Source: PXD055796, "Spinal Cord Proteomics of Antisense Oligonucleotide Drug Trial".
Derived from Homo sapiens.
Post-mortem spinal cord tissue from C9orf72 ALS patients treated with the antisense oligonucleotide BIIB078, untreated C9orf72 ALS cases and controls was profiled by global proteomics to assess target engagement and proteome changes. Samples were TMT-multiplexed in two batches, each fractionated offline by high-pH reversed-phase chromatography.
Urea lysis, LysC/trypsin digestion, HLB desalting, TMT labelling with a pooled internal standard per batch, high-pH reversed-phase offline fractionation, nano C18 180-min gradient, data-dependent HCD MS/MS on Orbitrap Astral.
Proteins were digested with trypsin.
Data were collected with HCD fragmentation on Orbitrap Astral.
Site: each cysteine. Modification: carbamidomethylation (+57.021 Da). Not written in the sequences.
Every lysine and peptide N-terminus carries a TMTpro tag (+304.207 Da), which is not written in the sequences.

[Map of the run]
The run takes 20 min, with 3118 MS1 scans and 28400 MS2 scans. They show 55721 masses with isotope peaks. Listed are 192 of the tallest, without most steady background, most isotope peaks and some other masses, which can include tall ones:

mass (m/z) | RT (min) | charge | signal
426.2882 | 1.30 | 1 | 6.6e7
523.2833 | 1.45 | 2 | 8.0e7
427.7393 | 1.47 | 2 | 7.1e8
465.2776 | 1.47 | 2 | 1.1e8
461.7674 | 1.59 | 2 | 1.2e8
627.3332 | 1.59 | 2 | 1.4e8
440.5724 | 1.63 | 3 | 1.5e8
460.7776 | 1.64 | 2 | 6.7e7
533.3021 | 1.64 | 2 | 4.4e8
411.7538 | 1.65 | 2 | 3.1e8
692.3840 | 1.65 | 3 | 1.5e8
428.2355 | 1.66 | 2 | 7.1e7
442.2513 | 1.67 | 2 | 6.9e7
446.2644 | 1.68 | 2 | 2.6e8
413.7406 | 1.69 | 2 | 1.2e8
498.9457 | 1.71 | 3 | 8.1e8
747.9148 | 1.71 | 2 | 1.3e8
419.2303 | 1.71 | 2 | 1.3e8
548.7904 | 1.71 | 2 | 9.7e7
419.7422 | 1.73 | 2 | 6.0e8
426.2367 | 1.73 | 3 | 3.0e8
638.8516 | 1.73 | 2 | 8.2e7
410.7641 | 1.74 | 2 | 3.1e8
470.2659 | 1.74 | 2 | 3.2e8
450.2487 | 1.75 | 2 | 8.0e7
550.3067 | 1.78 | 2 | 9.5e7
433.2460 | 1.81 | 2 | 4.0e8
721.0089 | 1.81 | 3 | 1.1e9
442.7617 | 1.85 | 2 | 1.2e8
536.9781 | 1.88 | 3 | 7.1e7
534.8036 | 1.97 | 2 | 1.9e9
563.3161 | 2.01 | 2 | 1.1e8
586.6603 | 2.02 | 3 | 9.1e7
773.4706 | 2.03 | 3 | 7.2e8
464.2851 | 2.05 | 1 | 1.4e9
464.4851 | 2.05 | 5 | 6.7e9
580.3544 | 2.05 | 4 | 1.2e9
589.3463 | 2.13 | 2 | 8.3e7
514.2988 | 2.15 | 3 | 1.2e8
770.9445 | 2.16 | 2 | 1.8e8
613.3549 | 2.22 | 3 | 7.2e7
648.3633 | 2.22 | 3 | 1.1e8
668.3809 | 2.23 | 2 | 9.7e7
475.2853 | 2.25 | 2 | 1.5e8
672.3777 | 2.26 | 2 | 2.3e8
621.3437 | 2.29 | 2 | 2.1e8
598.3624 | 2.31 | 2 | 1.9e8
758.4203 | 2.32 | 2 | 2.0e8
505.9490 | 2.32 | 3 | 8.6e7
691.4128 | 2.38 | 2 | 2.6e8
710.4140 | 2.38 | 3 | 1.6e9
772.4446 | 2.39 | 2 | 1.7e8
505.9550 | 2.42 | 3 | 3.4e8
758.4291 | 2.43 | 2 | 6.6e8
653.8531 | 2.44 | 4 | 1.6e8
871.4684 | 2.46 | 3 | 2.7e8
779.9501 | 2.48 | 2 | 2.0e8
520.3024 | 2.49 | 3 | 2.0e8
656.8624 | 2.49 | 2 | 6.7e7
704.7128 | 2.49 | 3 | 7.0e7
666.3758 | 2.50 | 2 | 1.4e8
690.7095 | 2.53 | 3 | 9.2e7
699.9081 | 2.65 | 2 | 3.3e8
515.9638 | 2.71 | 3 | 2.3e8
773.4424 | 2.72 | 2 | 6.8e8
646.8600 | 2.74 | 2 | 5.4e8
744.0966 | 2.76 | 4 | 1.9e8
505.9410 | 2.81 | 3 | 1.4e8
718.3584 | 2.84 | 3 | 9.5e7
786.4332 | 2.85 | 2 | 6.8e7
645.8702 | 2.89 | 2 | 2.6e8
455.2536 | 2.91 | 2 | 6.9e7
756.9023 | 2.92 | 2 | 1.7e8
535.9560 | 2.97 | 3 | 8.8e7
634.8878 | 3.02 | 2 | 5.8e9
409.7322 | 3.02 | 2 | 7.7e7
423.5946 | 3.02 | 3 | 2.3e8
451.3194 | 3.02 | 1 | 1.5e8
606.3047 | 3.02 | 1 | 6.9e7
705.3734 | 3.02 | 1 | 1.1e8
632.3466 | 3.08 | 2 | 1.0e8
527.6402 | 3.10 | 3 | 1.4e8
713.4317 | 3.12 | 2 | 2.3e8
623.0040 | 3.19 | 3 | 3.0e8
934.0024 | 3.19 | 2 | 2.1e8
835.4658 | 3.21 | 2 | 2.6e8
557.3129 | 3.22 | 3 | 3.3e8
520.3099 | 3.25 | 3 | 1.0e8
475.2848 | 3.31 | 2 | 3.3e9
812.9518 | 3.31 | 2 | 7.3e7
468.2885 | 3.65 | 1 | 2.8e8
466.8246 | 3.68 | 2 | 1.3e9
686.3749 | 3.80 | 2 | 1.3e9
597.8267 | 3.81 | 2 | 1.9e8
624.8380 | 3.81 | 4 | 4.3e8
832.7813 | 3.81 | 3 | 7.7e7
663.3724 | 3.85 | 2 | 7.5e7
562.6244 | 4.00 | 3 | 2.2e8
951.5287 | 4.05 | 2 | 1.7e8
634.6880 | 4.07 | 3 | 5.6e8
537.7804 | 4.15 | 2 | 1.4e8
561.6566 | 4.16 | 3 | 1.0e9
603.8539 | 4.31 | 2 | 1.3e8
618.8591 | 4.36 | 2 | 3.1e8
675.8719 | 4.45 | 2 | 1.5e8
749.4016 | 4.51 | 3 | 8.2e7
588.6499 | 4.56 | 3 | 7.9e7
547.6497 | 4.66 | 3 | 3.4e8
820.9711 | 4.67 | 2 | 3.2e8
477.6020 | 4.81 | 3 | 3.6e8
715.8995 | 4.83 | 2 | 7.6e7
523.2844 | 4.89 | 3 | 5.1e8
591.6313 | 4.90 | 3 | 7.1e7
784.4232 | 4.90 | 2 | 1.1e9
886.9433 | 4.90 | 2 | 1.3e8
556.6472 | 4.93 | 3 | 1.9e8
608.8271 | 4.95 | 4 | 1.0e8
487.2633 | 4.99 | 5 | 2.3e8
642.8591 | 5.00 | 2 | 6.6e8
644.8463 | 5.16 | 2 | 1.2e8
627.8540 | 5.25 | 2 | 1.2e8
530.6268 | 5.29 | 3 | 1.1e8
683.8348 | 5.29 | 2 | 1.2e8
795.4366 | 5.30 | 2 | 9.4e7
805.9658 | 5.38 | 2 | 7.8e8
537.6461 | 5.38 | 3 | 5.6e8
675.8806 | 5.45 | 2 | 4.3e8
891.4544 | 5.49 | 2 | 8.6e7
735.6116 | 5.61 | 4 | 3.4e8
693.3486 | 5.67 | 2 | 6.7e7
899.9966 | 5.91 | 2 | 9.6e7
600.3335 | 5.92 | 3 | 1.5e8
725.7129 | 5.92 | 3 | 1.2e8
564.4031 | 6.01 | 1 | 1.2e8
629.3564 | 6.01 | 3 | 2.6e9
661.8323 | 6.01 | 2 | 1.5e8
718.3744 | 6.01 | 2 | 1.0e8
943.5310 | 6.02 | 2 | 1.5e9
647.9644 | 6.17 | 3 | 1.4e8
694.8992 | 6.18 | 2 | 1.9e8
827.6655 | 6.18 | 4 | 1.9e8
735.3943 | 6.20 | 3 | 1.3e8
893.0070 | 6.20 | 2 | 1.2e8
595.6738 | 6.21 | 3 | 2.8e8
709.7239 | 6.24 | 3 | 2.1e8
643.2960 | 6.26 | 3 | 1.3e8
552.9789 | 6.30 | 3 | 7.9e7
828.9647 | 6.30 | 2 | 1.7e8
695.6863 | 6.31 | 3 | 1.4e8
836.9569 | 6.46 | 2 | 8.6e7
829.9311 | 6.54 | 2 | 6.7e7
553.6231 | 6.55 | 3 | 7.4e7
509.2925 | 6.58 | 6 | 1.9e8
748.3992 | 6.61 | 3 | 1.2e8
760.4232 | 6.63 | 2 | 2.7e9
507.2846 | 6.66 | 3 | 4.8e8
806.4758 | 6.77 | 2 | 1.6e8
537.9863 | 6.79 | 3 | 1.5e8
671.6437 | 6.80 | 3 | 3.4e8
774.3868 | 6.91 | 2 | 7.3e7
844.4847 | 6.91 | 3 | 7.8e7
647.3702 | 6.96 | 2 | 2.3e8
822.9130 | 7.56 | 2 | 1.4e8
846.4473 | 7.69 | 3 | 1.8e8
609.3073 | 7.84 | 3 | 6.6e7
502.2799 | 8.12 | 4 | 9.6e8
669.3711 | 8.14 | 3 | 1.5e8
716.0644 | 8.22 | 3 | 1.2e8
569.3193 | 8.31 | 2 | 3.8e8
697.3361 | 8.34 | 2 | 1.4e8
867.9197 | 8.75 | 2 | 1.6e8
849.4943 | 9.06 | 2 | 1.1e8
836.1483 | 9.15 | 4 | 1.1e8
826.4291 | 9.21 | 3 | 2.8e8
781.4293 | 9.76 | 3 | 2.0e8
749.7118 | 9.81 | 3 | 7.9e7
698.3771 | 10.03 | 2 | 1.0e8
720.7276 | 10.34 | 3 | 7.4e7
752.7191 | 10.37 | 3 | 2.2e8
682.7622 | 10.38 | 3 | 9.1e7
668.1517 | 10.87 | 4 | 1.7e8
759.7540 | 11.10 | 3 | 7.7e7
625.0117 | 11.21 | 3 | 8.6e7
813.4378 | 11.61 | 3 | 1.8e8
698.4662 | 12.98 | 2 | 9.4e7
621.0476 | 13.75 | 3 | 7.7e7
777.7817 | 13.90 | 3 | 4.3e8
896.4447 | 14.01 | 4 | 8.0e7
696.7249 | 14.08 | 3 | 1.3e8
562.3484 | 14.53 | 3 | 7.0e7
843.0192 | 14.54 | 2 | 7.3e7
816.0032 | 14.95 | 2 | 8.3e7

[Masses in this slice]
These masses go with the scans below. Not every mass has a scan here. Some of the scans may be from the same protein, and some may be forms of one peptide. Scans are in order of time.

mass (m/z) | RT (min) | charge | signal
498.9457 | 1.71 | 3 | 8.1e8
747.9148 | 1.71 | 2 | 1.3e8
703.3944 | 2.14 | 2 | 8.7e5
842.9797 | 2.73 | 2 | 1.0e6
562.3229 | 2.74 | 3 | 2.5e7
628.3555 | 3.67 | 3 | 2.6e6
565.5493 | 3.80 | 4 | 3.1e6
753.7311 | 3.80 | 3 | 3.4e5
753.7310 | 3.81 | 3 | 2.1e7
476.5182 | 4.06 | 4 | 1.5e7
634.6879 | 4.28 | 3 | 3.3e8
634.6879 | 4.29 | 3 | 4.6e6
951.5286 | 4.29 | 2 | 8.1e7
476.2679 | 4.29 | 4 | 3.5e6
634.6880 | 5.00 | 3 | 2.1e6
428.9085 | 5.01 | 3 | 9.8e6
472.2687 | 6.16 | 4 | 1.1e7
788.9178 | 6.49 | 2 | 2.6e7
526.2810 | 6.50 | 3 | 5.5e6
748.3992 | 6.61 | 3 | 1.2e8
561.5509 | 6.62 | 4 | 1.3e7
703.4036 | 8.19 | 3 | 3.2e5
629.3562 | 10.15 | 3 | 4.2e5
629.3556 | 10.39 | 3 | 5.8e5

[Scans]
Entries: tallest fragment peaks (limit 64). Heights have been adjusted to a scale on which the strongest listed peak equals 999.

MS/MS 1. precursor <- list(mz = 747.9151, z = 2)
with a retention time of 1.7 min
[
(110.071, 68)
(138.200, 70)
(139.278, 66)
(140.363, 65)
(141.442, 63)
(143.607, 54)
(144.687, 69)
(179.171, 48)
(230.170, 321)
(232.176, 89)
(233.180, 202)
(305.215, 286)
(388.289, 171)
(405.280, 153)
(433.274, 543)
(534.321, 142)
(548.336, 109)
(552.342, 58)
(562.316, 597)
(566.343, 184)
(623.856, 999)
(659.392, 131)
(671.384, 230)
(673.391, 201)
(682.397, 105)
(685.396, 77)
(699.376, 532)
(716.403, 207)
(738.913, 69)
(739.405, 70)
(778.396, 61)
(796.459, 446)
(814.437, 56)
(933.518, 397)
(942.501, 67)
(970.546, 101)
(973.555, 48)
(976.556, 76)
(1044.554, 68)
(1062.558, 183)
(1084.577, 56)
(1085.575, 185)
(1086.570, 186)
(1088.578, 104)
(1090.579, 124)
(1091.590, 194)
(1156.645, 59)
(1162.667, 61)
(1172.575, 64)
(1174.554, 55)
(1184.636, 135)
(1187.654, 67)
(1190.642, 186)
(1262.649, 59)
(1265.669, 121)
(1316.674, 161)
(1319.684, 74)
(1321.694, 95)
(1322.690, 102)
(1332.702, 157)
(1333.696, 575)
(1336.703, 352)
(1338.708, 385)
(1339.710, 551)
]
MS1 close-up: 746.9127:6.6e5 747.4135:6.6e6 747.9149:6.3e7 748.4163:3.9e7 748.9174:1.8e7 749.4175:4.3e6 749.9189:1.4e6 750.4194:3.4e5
Fragment assignments:
y4	796.459
y5	933.518
y6	1062.558
b1	433.274
b2	562.316
b3	699.376
b4++	566.343
b5++	623.856
b6++	673.391
y6-H2O	1044.554
a1	405.280
a2	534.321
a3	671.384
prec-H2O++	738.913
prec-NH3++	739.405
int(KD)	548.336
int(HKD)	685.396
int(EHKD)	814.437
Imm-H	110.071
whole tag	305.215
Candidate: QEHKDVM
Posterior probability: 0.95
Not ruled out: n/a
From: Glial fibrillary acidic protein (GFAP, P14136)

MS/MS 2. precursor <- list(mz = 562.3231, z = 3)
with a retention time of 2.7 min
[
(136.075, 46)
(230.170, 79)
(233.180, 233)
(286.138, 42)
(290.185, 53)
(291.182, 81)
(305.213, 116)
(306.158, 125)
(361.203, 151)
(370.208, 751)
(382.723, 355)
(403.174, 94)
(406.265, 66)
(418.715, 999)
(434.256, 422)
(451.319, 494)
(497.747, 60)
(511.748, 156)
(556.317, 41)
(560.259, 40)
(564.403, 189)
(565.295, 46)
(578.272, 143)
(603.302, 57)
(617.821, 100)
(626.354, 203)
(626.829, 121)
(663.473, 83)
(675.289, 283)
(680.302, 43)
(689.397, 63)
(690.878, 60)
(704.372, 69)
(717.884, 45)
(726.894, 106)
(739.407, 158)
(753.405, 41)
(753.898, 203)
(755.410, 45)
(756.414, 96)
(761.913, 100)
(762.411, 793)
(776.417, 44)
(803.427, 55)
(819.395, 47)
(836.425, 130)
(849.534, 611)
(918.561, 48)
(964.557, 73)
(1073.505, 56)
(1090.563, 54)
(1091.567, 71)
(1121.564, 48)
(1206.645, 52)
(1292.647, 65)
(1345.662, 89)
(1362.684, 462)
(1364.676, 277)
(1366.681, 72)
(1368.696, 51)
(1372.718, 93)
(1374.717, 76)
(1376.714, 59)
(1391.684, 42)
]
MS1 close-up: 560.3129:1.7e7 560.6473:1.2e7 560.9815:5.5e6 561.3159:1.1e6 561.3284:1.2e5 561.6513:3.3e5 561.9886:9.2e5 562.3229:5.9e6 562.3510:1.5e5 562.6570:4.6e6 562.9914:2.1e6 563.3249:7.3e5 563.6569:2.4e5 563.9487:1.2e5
Fragment assignments:
y1	451.319
y2	564.403
y3	663.473
y5	849.534
y6	964.557
y8++	626.354
b1	434.256
b2	565.295
b3++	361.203
b4	836.425
b4++	418.715
b6++	511.748
b7	1121.564
b8++	617.821
b3-NH3	704.372
b4-NH3	819.395
a1	406.265
prec-H2O+++	556.317
int(GEV)	286.138
int(MRD)	403.174
whole tag	305.213
Candidate: EMRDGEVIK
Posterior probability: 0.99
Not ruled out: n/a
From: Glial fibrillary acidic protein (GFAP, P14136)

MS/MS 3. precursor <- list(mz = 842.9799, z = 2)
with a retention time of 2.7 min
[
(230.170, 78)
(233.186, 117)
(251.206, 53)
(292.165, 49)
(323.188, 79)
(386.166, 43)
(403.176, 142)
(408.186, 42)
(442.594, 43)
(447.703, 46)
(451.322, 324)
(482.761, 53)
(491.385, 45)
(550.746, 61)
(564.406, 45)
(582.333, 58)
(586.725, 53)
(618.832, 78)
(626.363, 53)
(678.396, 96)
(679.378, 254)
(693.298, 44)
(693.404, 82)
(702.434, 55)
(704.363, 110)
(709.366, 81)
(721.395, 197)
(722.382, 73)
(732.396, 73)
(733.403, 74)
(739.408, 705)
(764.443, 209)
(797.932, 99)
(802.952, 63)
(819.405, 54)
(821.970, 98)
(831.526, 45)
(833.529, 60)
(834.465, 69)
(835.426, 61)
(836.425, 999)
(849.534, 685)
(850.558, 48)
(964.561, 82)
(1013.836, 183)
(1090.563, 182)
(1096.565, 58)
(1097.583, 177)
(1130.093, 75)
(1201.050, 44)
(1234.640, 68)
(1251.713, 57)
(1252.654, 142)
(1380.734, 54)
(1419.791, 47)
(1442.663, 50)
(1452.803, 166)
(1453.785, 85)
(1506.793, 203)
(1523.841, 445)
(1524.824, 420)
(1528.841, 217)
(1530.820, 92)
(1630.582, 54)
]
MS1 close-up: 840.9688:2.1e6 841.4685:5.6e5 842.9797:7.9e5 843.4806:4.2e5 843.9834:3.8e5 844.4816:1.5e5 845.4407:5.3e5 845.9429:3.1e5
Same neutral mass as scan 2, in a different charge state and at about the same time. The peaks in common include scan 2's b4, y1, y2, y5, y6 and y8++.
Fragment assignments:
y1	451.322
y2	564.406
y5	849.534
y6	964.561
y8	1251.713
y8++	626.363
b3	721.395
b4	836.425
b8	1234.640
y5-H2O	831.526
b3-NH3	704.363
b4-NH3	819.405
a3	693.404
prec-NH3++	834.465
int(MRD)	403.176
Candidate: EMRDGEVIK
Posterior probability: 0.95
Not ruled out: n/a
From: Glial fibrillary acidic protein (GFAP, P14136)

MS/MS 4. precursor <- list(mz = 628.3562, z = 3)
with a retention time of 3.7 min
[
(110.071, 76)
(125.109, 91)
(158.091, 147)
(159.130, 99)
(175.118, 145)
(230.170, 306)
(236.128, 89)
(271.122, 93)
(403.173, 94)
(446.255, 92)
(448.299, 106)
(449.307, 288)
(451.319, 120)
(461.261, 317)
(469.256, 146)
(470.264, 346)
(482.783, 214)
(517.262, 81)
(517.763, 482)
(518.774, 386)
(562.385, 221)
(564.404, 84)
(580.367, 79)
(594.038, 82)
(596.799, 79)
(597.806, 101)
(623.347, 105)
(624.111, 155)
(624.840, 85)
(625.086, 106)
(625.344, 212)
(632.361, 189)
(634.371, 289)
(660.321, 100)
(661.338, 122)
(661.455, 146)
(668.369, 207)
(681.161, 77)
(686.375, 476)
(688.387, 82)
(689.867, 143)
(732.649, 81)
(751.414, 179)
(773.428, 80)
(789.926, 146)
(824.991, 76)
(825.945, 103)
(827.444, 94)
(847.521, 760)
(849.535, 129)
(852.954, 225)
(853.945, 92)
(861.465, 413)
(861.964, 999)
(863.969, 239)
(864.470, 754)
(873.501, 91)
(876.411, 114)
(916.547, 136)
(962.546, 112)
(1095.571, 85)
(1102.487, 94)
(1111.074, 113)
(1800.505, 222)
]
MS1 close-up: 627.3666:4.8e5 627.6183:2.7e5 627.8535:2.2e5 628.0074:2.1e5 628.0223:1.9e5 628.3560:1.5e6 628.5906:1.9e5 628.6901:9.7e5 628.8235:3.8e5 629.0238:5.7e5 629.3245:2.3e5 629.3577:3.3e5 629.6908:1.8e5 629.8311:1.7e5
Fragment assignments:
y1	451.319
y2	564.404
y5	849.535
y8++	625.344
y9++	689.867
b3	634.371
b5++	469.256
b6++	517.763
b9++	660.321
Candidate: TVEM[Oxidation]RD[Dehydrated]GEVIK
Posterior probability: 0.40
Not ruled out: n/a
From: Glial fibrillary acidic protein (GFAP, P14136), if the peptide is right

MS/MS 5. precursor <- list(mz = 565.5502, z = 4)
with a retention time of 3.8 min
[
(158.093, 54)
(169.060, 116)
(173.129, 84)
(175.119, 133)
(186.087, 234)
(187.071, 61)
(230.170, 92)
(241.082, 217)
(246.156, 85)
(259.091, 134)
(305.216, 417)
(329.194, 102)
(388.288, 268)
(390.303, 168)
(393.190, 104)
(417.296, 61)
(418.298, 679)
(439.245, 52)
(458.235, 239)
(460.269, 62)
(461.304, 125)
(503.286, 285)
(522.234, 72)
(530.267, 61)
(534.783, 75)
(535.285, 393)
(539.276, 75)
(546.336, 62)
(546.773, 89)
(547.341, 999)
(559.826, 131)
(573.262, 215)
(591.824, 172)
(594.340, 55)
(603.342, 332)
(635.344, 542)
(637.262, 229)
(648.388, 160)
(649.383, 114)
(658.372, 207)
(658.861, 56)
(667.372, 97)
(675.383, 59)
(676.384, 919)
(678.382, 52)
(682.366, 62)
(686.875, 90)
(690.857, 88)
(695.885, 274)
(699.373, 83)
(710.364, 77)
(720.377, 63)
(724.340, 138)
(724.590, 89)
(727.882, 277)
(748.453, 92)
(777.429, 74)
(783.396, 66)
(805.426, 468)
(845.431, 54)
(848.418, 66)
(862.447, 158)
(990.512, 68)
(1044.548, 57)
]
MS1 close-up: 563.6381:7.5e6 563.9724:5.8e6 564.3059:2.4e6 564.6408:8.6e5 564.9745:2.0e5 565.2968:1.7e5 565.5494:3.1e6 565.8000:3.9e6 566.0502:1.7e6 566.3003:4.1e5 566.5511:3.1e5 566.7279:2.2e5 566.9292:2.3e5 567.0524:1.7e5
Fragment assignments:
y1	175.119
y2	246.156
y3	393.190
y4	522.234
y5	637.262
y6++	535.285
y7++	591.824
y8++	635.344
y9++	699.373
y10++	727.882
b1	418.298
b2	547.341
b3	676.384
b4	805.426
b5	862.447
b6	990.512
y1-NH3	158.093
y3-CH4SO	329.194
y4-CH4SO	458.235
y5-CH4SO	573.262
y6-CH4SO++	503.286
y7-CH4SO++	559.826
y8-CH4SO++	603.342
y9-CH4SO++	667.372
y9-NH3++	690.857
y10-CH4SO++	695.885
y11-H2O++	783.396
y12-NH3++	848.418
b3-H2O	658.372
a1	390.303
a3	648.388
a4	777.429
int(EG-H2O)	169.060
int(GQ)	186.087
int(EG)	187.071
int(EE-H2O)	241.082
int(EE)	259.091
int(SLKD)	748.453
whole tag	305.216
Candidate: LEEEGQSLKDEM[Oxidation]AR
Posterior probability: 0.99
Not ruled out: n/a
From: Glial fibrillary acidic protein (GFAP, P14136)

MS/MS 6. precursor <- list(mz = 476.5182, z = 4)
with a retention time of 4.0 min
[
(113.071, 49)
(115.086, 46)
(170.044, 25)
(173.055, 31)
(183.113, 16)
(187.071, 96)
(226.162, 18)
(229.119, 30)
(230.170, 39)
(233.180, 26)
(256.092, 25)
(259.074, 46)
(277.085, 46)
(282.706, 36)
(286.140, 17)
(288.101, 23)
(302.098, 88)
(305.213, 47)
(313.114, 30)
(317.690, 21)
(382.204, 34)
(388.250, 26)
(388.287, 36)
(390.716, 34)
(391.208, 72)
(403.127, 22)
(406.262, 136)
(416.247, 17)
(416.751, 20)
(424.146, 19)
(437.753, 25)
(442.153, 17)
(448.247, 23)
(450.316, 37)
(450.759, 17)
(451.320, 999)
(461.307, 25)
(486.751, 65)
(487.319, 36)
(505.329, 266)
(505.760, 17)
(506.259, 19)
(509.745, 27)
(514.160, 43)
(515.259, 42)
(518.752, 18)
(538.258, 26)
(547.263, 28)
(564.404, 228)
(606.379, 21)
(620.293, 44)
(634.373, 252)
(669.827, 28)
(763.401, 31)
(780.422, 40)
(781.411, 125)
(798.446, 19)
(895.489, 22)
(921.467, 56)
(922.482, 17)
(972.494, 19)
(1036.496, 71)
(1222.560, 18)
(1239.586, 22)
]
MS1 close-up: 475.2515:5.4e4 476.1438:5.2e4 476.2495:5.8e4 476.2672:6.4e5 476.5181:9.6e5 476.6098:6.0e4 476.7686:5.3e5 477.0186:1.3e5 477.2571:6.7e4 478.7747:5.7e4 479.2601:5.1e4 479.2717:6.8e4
Fragment assignments:
y1	451.320
y1++	226.162
y2	564.404
y2++	282.706
b1	406.262
b2	505.329
b3	634.373
b4	781.411
y4-NH3++	388.250
b2-H2O	487.319
b4-H2O	763.401
a3	606.379
int(DG)	173.055
int(GE)	187.071
int(VE)	229.119
int(EM[Oxidation]-H2O)	259.074
int(EM[Oxidation])	277.085
int(GEV)	286.140
int(DGE)	302.098
whole tag	305.213
Candidate: TVEM[Oxidation]RDGEVIK as its M+2 isotope
Posterior probability: 0.90
Not ruled out: n/a
From: Glial fibrillary acidic protein (GFAP, P14136)

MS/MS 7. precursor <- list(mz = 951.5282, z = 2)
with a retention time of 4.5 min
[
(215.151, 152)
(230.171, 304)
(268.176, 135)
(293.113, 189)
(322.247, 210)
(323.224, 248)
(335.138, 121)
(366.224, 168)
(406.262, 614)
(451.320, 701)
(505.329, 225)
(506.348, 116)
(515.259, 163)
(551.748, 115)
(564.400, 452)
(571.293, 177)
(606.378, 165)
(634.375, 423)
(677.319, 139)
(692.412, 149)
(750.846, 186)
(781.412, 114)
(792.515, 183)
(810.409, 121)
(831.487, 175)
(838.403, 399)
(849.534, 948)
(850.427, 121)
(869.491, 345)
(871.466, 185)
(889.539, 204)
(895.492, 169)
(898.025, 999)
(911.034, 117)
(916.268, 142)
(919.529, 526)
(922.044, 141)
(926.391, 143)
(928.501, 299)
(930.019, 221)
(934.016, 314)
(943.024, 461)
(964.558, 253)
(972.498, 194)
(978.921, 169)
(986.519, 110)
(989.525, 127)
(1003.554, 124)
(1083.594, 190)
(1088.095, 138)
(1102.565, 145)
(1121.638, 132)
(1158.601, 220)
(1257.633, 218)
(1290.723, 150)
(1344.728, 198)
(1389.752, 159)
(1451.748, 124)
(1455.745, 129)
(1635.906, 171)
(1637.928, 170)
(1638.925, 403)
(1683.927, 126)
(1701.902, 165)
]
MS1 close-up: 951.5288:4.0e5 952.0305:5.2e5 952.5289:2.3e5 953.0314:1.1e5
Against scan 2, this peptide measures about 217.09 Da heavier. Shared peaks include that scan's y1, y2, y5 and y6.
Fragment assignments:
y1	451.320
y2	564.400
y4	792.515
y5	849.534
y6	964.558
y7	1121.638
b1	406.262
b2	505.329
b3	634.375
b4	781.412
b10	1451.748
b6-CH4SO	989.525
a3	606.378
prec-CH4SO++	919.529
prec-NH3++	943.024
Candidate: TVEM[Oxidation]R[Deamidated]DGEVIK
Posterior probability: 0.90
Not ruled out: n/a
From: Glial fibrillary acidic protein (GFAP, P14136)

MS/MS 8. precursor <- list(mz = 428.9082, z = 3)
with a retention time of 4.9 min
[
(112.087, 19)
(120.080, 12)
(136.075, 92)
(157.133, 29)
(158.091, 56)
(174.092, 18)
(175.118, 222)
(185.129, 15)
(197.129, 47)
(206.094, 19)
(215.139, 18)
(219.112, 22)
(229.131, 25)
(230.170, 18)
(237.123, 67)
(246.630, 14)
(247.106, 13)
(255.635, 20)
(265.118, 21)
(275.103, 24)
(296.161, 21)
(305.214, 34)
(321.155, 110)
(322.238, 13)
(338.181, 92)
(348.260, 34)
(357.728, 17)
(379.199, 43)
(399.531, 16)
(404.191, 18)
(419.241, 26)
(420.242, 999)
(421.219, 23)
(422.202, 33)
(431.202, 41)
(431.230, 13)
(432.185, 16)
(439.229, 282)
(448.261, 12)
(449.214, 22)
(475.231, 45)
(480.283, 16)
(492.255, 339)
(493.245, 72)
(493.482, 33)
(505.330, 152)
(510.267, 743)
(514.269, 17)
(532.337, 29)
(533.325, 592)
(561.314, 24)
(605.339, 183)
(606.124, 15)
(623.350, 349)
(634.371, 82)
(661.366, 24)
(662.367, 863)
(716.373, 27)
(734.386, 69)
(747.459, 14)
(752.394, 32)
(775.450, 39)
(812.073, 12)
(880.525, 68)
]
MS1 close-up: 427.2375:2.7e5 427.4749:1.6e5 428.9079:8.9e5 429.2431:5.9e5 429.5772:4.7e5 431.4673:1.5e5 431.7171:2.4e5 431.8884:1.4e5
Fragment assignments:
y1	175.118
y2	338.181
y3	439.229
y4	510.267
y4++	255.635
y5	623.350
y6	752.394
b1	420.242
b2	533.325
b3	662.367
b4	775.450
y1-NH3	158.091
y2-NH3	321.155
y3-H2O	421.219
y3-NH3	422.202
y4-H2O	492.255
y4-NH3	493.245
y4-H2O++	246.630
y5-H2O	605.339
y6-H2O	734.386
a2	505.330
a3	634.371
a4	747.459
int(IA-CO)	157.133
int(IA)	185.129
int(TY-CO)	237.123
int(TY-H2O)	247.106
int(TY)	265.118
Imm-R-NH3	112.087
Imm-Y	136.075
whole tag	305.214
Candidate: DIEIATYR
Posterior probability: 0.80
Not ruled out: DLEIATYR - 0.15
From: Glial fibrillary acidic protein (GFAP, P14136) (or a close relative)

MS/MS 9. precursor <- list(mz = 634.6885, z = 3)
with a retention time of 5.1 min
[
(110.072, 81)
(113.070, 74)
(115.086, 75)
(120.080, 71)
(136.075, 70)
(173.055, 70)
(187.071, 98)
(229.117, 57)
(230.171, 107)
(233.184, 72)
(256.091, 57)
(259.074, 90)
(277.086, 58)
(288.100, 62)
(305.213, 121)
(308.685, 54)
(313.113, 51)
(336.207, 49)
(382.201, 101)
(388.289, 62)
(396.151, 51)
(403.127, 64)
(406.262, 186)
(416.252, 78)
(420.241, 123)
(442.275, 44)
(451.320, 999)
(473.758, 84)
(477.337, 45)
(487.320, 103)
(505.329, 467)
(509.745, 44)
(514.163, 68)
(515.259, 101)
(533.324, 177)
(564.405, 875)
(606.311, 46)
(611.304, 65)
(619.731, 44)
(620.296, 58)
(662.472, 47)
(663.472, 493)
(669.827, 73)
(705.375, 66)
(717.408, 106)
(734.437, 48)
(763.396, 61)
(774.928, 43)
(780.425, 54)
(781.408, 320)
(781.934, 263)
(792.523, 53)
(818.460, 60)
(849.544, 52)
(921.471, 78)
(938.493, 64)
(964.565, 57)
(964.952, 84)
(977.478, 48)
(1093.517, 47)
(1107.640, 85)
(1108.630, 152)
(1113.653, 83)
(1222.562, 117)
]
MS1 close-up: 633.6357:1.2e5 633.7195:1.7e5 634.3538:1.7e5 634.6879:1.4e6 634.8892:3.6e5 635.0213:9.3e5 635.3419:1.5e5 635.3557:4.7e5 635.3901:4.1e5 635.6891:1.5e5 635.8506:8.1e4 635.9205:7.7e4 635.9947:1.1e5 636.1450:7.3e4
Same neutral mass as scan 7, in a different charge state. Shared peaks include that scan's b1, b2, b4, y1, y2, y4, y5 and y6.
Fragment assignments:
y1	451.320
y2	564.405
y3	663.472
y4	792.523
y5	849.544
y6	964.565
b1	406.262
b2	505.329
b4	781.408
b5	938.493
b8++	620.296
b9++	669.827
b2-H2O	487.320
b4-CH4SO	717.408
b4-H2O	763.396
b5-NH3	921.471
b7-NH3	1093.517
b8-NH3	1222.562
a2	477.337
int(DG)	173.055
int(GE)	187.071
int(VE)	229.117
int(EM[Oxidation]-H2O)	259.074
int(EM[Oxidation])	277.086
whole tag	305.213
Candidate: TVEM[Oxidation]R[Deamidated]DGEVIK
Posterior probability: 0.90
Not ruled out: n/a
From: Glial fibrillary acidic protein (GFAP, P14136)

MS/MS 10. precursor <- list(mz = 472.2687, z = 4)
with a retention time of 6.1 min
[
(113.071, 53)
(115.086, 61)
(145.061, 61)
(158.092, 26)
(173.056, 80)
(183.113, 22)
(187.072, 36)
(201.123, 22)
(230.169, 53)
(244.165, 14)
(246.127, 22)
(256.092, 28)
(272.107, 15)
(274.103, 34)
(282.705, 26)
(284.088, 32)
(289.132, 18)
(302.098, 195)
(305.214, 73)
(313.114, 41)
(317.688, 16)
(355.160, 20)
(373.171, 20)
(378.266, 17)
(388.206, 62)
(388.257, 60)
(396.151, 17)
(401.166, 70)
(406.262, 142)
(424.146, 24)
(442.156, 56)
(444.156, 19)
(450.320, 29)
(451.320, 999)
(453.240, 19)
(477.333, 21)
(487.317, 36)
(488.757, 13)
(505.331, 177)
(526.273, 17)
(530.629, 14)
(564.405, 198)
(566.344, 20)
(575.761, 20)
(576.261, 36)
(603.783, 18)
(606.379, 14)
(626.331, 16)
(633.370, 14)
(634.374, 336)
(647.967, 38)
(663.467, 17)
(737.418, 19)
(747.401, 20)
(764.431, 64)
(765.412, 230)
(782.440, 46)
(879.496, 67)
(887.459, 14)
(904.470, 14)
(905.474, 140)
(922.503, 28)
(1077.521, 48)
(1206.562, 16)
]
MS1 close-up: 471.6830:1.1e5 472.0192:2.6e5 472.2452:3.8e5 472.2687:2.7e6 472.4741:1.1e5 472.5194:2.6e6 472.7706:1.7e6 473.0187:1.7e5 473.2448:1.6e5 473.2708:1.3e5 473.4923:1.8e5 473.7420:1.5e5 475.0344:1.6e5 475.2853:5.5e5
Relative to scan 7, this peptide measures about 16.00 Da lighter. The peaks in common include that scan's b1, b2, b3, y1 and y2. Moved by the same mass: scan 7's b4 to 765.412.
Fragment assignments:
y1	451.320
y2	564.405
y2++	282.705
y3	663.467
b1	406.262
b2	505.331
b3	634.374
b4	765.412
b5	922.503
b2-H2O	487.317
b4-H2O	747.401
b5-NH3	905.474
b5-NH3++	453.240
b7-NH3	1077.521
b8-NH3	1206.562
b8-NH3++	603.783
a1	378.266
a2	477.333
a3	606.379
a4	737.418
int(DG-CO)	145.061
int(DG)	173.056
int(GE)	187.072
int(DGE-H2O)	284.088
int(MR[Deamidated])	289.132
int(DGE)	302.098
int(DGEV)	401.166
whole tag	305.214
Candidate: TVEMR[Deamidated]DGEVIK
Posterior probability: 0.90
Not ruled out: n/a
From: Glial fibrillary acidic protein (GFAP, P14136)

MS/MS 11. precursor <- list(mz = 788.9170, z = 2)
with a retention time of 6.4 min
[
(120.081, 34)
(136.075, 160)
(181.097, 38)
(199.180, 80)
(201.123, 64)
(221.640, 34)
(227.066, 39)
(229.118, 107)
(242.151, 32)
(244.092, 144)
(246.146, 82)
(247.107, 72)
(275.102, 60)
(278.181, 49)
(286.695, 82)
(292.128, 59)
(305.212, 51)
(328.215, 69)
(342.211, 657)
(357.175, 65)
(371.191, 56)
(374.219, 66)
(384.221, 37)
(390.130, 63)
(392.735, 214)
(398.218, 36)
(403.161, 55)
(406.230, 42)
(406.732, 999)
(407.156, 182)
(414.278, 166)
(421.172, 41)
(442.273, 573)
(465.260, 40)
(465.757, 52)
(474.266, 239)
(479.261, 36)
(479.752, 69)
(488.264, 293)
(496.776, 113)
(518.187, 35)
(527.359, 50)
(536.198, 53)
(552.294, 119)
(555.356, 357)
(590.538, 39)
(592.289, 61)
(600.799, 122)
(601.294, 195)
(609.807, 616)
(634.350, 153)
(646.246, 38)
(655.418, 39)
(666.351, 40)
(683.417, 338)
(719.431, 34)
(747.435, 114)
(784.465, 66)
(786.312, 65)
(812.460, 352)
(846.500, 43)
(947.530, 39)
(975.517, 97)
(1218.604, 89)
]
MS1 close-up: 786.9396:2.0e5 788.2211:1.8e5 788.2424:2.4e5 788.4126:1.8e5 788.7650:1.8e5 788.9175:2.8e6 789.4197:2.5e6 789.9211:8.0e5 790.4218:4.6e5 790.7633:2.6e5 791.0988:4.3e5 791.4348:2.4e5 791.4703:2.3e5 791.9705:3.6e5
Fragment assignments:
y2	246.146
b1	442.273
b2	555.356
b3	683.417
b4	812.460
b5	975.517
b5++	488.264
b6++	552.294
b7	1218.604
b7++	609.807
b8++	666.351
y2-NH3	229.118
b5-H2O++	479.261
b5-NH3++	479.752
b7-H2O++	600.799
b7-NH3++	601.294
a1	414.278
a2	527.359
a3	655.418
a4	784.465
a5	947.530
int(LQ)	242.151
int(QD)	244.092
int(YQ)	292.128
int(QDL)	357.175
int(LQE)	371.191
int(QEY-H2O)	403.161
int(YQD)	407.156
int(QEY)	421.172
int(EYQD)	536.198
Imm-Y	136.075
whole tag	305.212
Candidate: HLQEYQDLLN
Posterior probability: 0.99
Not ruled out: n/a
From: Glial fibrillary acidic protein (GFAP, P14136)

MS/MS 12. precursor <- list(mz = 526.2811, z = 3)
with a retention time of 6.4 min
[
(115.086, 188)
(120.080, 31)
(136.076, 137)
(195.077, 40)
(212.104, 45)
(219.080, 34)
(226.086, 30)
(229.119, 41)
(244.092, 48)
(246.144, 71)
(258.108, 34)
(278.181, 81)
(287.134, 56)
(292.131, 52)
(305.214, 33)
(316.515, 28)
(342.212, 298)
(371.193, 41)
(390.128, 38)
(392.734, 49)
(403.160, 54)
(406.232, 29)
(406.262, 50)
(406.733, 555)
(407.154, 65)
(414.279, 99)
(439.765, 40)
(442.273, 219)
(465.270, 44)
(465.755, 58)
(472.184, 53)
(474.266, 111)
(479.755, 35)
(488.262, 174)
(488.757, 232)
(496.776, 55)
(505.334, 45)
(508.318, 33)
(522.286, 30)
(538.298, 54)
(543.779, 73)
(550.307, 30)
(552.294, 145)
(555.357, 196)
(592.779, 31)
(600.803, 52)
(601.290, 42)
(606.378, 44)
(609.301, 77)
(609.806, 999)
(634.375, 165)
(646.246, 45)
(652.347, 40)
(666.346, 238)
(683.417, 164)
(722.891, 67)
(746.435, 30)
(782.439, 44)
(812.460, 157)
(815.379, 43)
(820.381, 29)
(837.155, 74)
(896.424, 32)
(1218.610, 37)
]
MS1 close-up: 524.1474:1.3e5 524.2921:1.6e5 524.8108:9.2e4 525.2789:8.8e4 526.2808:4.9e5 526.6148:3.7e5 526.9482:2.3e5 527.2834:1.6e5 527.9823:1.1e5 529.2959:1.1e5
Same neutral mass as scan 11, at another charge and at about the same time. The peaks in common include scan 11's b3, b4, b5++, b6++, b7, b7++, b8++ and y2.
Fragment assignments:
y2	246.144
b1	442.273
b2	555.357
b2++	278.181
b3	683.417
b3++	342.212
b4	812.460
b4++	406.733
b5++	488.262
b6++	552.294
b7	1218.610
b7++	609.806
b8++	666.346
b9++	722.891
y2-NH3	229.119
b5-NH3++	479.755
b6-NH3++	543.779
b7-H2O++	600.803
b7-NH3++	601.290
a1	414.279
int(QD)	244.092
int(QE)	258.108
int(YQ)	292.131
int(LQE)	371.193
int(YQD)	407.154
Imm-Y	136.076
whole tag	305.214
Candidate: HLQEYQDLLN
Posterior probability: 0.99
Not ruled out: n/a
From: Glial fibrillary acidic protein (GFAP, P14136)

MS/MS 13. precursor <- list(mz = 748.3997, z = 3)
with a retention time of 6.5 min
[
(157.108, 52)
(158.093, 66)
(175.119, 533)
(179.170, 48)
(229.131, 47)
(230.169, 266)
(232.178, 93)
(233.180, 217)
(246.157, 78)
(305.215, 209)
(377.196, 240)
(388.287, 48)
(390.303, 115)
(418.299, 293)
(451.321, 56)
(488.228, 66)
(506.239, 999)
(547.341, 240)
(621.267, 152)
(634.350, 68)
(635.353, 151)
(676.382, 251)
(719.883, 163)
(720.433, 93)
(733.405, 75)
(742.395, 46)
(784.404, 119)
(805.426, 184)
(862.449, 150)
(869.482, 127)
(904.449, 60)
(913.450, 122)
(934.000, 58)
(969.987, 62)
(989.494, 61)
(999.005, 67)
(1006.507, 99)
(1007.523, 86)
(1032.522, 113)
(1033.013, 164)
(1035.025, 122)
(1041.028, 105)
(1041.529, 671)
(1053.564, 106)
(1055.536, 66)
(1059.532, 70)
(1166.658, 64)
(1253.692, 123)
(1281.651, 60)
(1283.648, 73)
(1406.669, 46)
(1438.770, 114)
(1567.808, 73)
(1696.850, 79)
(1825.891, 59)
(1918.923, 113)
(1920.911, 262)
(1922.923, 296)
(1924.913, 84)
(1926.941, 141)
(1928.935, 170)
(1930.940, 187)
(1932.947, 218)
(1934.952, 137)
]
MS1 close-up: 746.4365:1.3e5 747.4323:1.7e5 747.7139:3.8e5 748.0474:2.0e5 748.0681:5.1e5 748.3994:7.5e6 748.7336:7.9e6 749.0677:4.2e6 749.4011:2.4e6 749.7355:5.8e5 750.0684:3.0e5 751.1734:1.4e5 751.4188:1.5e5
Compared with scan 5, the neutral mass is about 15.99 Da lighter. The peaks in common include scan 5's b1, b2, b3, b4, b5, y1 and y2. Shifted by that mass, divided by the ion's charge: that scan's y3 to 377.196, y4 to 506.239, y5 to 621.267, y10++ to 719.883.
Fragment assignments:
y1	175.119
y2	246.157
y3	377.196
y4	506.239
y5	621.267
y6	1053.564
y7	1166.658
y8	1253.692
y10	1438.770
y10++	719.883
y11	1567.808
y11++	784.404
y12	1696.850
y13	1825.891
y13++	913.450
b1	418.299
b2	547.341
b3	676.382
b4	805.426
b5	862.449
b10++	869.482
b11++	934.000
y1-H2O	157.108
y1-NH3	158.093
y2-NH3	229.131
y4-H2O	488.228
y13-H2O++	904.449
b7-H2O	1059.532
a1	390.303
prec-H2O+++	742.395
whole tag	305.215
Candidate: LEEEGQSLKDEMAR
Posterior probability: 0.99
Not ruled out: n/a
From: Glial fibrillary acidic protein (GFAP, P14136)

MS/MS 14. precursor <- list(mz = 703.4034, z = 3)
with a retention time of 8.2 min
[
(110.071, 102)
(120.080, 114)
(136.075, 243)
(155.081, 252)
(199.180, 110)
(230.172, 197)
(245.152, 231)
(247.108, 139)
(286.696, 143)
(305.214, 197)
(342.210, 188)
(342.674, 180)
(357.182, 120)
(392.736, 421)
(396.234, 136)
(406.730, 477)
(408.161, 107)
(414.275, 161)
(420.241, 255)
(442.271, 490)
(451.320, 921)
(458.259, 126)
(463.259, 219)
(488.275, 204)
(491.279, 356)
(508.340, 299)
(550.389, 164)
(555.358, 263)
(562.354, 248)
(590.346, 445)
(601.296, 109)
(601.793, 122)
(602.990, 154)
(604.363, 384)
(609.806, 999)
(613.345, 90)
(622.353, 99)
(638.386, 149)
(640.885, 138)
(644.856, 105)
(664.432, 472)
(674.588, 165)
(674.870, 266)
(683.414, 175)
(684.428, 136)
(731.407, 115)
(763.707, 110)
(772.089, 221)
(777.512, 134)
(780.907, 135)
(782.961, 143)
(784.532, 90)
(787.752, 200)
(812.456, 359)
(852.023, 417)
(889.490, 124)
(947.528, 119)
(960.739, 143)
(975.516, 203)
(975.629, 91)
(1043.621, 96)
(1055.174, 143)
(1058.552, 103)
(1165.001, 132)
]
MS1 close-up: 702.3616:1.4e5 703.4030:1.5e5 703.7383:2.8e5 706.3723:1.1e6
Relative to scan 12, the neutral mass is about 531.37 Da heavier. The peaks in common include scan 12's b1, b2, b3, b3++, b4, b4++ and b7++. Moved by the same mass: that scan's y2 to 777.512 (y4 here).
Fragment assignments:
y1	451.320
y2	550.389
y3	664.432
y4	777.512
b1	442.271
b2	555.358
b3	683.414
b3++	342.210
b4	812.456
b4++	406.730
b5	975.516
b7++	609.806
b7-NH3++	601.296
a1	414.275
a5	947.528
Imm-H	110.071
Imm-Y	136.075
whole tag	305.214
b7-NH3++ iso1	601.793
Candidate: HLQEYQDLLNVK
Posterior probability: 0.99
Not ruled out: n/a
From: Glial fibrillary acidic protein (GFAP, P14136)

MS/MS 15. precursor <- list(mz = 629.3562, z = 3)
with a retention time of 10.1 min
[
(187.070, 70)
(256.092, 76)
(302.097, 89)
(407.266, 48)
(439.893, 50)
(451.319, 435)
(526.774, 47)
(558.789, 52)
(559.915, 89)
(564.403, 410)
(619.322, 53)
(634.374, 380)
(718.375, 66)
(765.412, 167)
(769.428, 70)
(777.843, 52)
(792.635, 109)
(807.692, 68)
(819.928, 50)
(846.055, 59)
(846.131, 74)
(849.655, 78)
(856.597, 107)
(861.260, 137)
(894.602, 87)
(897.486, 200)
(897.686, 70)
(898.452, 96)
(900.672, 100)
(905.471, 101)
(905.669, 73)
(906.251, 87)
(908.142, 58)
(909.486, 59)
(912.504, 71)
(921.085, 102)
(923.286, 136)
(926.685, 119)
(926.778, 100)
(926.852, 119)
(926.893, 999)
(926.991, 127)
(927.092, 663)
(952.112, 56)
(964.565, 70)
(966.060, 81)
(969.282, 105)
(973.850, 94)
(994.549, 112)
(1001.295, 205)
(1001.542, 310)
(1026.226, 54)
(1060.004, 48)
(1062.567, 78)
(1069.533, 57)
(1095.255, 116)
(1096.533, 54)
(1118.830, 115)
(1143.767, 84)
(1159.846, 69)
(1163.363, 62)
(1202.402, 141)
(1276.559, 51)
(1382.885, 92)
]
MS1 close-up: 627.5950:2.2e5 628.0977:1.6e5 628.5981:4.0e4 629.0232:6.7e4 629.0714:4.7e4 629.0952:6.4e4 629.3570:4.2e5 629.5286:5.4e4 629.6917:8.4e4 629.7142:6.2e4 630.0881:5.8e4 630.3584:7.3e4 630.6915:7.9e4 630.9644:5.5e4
Same neutral mass as scan 10, at another charge, but 4 min later. The peaks in common include scan 10's b3, b4, y1 and y2.
Fragment assignments:
y1	451.319
y2	564.403
y6	964.565
b3	634.374
b4	765.412
b10++	718.375
b5-NH3	905.471
Candidate: TVEMR[Deamidated]DGEVIK
Posterior probability: 0.90
Not ruled out: n/a
From: Glial fibrillary acidic protein (GFAP, P14136)

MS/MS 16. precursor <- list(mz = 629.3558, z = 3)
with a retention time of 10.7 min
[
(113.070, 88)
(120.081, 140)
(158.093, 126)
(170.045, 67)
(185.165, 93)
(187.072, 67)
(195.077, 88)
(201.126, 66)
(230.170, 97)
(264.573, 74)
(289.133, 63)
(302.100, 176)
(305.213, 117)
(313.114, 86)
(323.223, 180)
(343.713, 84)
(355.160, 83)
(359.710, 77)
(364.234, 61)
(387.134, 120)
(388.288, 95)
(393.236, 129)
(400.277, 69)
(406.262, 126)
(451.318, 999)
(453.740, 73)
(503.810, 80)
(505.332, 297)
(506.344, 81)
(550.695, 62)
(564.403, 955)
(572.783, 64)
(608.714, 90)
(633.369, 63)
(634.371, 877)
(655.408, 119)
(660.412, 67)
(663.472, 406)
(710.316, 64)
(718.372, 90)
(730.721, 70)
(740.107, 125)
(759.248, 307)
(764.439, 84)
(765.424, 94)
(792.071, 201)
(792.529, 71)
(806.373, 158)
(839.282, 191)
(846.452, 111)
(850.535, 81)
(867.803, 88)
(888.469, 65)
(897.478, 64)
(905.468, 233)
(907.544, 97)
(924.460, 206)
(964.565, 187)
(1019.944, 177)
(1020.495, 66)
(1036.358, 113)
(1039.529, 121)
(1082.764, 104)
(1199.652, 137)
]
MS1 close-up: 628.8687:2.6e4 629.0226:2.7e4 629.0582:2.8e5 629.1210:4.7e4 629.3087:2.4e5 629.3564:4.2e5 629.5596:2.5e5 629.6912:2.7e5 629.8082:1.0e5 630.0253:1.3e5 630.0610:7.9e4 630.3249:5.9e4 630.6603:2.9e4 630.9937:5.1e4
The same neutral mass as scan 10, at another charge, but 5 min later. Recurring here: scan 10's b1, b2, b3, b4, y1, y2 and y3.
Fragment assignments:
y1	451.318
y2	564.403
y3	663.472
y6	964.565
b1	406.262
b2	505.332
b3	634.371
b4	765.424
b10++	718.372
b5-NH3	905.468
b6-NH3	1020.495
int(GE)	187.072
int(MR[Deamidated])	289.133
int(DGE)	302.100
whole tag	305.213
Candidate: TVEMR[Deamidated]DGEVIK
Posterior probability: 0.90
Not ruled out: n/a
From: Glial fibrillary acidic protein (GFAP, P14136)

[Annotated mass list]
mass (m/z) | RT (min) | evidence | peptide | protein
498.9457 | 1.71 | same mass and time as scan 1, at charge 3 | QEHKDVM | GFAP
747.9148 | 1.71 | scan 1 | QEHKDVM | GFAP
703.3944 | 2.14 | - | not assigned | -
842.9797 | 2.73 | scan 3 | EMRDGEVIK | GFAP
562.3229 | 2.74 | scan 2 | EMRDGEVIK | GFAP
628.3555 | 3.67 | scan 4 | TVEM[Oxidation]RD[Dehydrated]GEVIK (only a guess) | GFAP, if the peptide is right
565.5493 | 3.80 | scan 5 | LEEEGQSLKDEM[Oxidation]AR | GFAP
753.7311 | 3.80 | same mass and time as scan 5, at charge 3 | LEEEGQSLKDEM[Oxidation]AR | GFAP
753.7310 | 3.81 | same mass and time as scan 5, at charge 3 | LEEEGQSLKDEM[Oxidation]AR | GFAP
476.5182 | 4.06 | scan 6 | TVEM[Oxidation]RDGEVIK as its M+2 isotope | GFAP
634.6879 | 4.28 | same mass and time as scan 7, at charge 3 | TVEM[Oxidation]R[Deamidated]DGEVIK | GFAP
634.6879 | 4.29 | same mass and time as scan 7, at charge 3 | TVEM[Oxidation]R[Deamidated]DGEVIK | GFAP
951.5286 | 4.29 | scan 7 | TVEM[Oxidation]R[Deamidated]DGEVIK | GFAP
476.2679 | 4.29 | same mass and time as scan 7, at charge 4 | TVEM[Oxidation]R[Deamidated]DGEVIK | GFAP
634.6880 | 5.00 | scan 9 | TVEM[Oxidation]R[Deamidated]DGEVIK | GFAP
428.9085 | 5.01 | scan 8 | DIEIATYR (I or L uncertain) | GFAP (or a close relative)
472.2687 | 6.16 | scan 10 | TVEMR[Deamidated]DGEVIK | GFAP
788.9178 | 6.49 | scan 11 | HLQEYQDLLN | GFAP
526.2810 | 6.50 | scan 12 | HLQEYQDLLN | GFAP
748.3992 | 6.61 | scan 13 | LEEEGQSLKDEMAR | GFAP
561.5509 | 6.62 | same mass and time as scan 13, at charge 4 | LEEEGQSLKDEMAR | GFAP
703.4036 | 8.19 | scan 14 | HLQEYQDLLNVK | GFAP
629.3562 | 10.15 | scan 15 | TVEMR[Deamidated]DGEVIK | GFAP
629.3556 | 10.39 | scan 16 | TVEMR[Deamidated]DGEVIK | GFAP

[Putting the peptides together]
- Scans 1, 2, 3, 5, 6, 7, 8, 9, 10, 11, 12, 13, 14, 15 and 16: 7 peptides of Glial fibrillary acidic protein (GFAP, P14136). These scans cover residues 331-356, 360-367, 412-422 and 426-432 of its 432 residues. 1 of the peptides could also come from a close relative. Scan 4 may belong here too.